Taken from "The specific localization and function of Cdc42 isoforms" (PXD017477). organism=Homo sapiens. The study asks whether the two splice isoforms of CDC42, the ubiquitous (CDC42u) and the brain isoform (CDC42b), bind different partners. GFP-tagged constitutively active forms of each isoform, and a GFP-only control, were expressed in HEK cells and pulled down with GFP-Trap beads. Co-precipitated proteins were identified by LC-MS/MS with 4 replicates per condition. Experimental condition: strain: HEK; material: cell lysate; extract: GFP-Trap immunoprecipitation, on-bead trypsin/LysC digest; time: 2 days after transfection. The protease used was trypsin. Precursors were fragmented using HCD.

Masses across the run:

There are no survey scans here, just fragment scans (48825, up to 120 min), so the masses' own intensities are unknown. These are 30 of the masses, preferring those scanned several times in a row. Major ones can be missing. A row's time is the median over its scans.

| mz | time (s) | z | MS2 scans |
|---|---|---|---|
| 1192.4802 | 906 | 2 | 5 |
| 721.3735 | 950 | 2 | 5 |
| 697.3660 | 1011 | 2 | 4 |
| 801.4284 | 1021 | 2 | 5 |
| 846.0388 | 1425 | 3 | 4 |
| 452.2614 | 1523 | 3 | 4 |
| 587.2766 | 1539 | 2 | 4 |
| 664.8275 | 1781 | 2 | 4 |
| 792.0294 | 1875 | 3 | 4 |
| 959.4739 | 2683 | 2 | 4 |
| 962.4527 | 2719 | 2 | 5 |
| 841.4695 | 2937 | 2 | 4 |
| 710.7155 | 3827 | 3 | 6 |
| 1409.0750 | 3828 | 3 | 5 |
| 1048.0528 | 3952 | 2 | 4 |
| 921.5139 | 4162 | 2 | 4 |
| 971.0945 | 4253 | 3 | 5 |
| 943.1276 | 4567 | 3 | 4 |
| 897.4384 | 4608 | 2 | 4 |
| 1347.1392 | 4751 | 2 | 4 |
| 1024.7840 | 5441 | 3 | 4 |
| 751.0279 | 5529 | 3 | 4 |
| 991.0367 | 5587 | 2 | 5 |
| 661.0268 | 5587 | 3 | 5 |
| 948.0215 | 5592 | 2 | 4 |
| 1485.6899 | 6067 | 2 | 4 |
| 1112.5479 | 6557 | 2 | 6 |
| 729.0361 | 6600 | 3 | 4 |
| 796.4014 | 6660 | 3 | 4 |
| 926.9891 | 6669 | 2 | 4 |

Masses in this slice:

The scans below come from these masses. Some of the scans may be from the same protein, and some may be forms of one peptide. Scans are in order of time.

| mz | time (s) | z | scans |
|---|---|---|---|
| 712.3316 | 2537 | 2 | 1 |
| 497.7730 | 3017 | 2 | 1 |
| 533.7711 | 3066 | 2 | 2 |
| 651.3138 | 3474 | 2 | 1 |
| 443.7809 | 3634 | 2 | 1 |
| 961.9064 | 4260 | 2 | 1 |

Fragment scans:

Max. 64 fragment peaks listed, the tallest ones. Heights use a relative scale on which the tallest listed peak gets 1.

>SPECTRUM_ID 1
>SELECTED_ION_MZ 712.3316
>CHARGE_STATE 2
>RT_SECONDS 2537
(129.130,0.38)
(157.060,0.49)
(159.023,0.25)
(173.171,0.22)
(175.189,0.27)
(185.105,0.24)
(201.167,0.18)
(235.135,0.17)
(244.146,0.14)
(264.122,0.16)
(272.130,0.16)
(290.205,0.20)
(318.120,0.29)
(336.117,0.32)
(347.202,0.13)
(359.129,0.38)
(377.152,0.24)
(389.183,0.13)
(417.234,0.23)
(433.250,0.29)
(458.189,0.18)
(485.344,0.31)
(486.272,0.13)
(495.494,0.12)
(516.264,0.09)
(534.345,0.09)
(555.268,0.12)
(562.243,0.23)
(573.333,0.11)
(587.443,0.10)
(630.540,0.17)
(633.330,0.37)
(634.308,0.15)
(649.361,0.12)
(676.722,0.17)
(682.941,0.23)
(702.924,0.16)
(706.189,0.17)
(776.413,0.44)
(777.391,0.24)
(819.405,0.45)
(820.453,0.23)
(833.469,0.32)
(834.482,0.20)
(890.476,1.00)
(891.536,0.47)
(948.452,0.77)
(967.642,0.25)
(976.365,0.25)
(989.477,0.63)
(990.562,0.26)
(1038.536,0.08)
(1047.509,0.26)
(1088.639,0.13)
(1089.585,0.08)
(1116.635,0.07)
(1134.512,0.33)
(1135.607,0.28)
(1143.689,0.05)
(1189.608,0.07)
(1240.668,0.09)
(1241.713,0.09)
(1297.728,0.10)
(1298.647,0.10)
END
ID: SCVSVEWAEGGATK
Certainty: probable, 90%
Ion assignments:
b4-H2O: 359.129
b4: 377.152
internal CVSV: 389.183
y5: 433.250
b5-H2O: 458.189
y7: 633.330
y8: 819.405
y9: 948.452
y10: 1047.509
y11: 1134.512

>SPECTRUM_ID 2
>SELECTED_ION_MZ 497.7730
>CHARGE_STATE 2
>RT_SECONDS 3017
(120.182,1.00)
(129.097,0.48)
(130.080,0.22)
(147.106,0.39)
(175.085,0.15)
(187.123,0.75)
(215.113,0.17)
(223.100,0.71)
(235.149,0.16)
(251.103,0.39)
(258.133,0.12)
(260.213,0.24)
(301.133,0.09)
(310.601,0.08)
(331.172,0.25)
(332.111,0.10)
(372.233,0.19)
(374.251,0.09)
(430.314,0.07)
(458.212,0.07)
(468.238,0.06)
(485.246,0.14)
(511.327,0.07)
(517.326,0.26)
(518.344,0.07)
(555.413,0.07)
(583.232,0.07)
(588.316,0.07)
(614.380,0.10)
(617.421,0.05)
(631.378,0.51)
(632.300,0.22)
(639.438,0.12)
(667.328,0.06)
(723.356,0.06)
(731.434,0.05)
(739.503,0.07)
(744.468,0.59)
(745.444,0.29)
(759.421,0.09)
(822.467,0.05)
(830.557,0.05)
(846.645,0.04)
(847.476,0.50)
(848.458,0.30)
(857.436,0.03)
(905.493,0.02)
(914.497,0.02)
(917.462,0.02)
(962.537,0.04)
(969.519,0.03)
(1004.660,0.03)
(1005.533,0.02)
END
ID: FCINSVALK
Certainty: probable, 90%
Ion assignments:
a2: 223.100
y4: 430.314
y5: 517.326
y6-NH3: 614.380
y6: 631.378
y7: 744.468
y8: 847.476
b8: 848.458

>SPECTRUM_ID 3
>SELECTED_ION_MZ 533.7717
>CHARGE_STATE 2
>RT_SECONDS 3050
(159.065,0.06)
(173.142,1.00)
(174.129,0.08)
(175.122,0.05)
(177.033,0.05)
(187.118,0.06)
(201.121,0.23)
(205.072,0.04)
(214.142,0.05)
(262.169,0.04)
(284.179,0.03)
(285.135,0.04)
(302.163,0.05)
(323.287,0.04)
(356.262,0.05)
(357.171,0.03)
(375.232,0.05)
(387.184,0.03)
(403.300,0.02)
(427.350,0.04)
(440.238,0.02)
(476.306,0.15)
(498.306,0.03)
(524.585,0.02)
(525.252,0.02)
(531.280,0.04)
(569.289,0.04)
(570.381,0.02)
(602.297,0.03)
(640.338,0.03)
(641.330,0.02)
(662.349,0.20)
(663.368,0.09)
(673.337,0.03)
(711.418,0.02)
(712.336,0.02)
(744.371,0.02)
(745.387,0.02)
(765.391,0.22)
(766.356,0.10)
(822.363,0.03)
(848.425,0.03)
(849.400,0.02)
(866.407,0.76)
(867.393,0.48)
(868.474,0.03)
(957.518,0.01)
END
ID: SITCWTLSR
Certainty: probable, 90%
Ion assignments:
y1: 175.122
b2: 201.121
b3: 302.163
y3: 375.232
b4-H2O: 387.184
p-NH3^2: 525.252
y5: 662.349
y6: 765.391
y7-H2O: 848.425
y7-NH3: 849.400
y7: 866.407

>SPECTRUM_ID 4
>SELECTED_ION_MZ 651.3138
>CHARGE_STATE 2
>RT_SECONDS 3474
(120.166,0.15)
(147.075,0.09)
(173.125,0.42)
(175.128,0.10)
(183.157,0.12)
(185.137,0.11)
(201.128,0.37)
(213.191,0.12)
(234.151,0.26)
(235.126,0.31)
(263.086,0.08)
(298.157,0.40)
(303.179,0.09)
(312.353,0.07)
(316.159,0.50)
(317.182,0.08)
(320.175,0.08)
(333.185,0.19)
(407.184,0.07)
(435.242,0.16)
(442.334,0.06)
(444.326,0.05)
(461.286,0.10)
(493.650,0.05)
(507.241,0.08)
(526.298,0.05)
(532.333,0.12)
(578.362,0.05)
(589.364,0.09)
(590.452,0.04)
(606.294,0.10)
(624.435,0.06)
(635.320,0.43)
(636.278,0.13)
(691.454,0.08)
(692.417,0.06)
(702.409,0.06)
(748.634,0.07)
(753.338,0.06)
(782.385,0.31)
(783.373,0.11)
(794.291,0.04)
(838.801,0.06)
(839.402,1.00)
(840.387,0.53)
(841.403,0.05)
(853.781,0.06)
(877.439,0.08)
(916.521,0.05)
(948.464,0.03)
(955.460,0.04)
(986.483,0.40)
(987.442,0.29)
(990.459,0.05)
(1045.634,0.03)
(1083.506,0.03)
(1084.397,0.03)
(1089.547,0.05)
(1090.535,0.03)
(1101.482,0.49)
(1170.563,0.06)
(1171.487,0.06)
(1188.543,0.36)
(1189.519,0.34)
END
ID: LSDFGFCAQVSK
Certainty: probable, 90%
Ion assignments:
a2: 173.125
b2: 201.128
y2: 234.151
b3: 316.159
y4: 461.286
y5: 532.333
y6: 635.320
y7: 782.385
y8: 839.402
y9: 986.483
y10-H2O: 1083.506
y10: 1101.482
y11-H2O: 1170.563
y11-NH3: 1171.487
y11: 1188.543

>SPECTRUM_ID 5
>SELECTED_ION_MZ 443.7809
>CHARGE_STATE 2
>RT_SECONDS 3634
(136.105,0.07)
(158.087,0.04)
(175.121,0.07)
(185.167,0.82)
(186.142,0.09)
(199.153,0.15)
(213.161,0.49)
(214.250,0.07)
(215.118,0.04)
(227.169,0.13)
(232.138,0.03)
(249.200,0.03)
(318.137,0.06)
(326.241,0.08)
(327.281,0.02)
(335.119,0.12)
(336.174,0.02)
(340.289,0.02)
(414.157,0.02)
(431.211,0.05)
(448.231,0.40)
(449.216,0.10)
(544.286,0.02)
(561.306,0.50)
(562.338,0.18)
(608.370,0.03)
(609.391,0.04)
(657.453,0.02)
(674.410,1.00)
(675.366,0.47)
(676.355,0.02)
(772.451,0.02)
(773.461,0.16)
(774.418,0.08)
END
ID: IVILLCGR
Certainty: probable, 90%
Ion assignments:
y1-NH3: 158.087
y1: 175.121
a2: 185.167
b2: 213.161
y2-NH3: 215.118
y2: 232.138
b3: 326.241
y4-NH3: 431.211
y4: 448.231
y5-NH3: 544.286
y5: 561.306
y6: 674.410
y7: 773.461

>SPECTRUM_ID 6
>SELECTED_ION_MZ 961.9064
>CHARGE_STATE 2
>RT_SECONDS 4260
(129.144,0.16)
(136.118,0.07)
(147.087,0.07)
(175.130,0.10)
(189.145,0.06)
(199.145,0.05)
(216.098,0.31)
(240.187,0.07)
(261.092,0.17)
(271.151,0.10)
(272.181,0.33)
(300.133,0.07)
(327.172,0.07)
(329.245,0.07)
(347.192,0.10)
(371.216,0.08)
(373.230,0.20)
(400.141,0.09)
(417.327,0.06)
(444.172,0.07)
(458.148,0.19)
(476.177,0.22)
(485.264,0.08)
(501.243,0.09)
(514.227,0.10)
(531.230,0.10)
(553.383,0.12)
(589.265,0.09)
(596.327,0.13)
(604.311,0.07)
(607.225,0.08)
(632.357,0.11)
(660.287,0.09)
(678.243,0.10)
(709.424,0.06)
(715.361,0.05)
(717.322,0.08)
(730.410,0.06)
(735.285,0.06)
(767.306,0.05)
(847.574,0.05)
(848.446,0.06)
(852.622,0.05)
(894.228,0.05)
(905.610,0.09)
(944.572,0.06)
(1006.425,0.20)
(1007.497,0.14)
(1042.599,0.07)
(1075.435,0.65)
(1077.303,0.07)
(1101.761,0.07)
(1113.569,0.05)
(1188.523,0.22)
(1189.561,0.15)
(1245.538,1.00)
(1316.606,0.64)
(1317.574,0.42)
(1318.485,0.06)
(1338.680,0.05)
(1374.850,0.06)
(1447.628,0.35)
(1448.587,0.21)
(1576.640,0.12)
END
ID: unidentified

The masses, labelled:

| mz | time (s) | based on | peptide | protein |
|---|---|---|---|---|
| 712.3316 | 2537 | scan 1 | SCVSVEWAEGGATK | KIF2C |
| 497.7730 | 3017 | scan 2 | FCINSVALK | MSRB2 |
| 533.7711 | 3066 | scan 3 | SITCWTLSR | TNPO1 |
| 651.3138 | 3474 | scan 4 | LSDFGFCAQVSK | PAK4 (or a close relative) |
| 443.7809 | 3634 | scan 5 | IVILLCGR | CDC42BPB |
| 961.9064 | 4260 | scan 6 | unknown | - |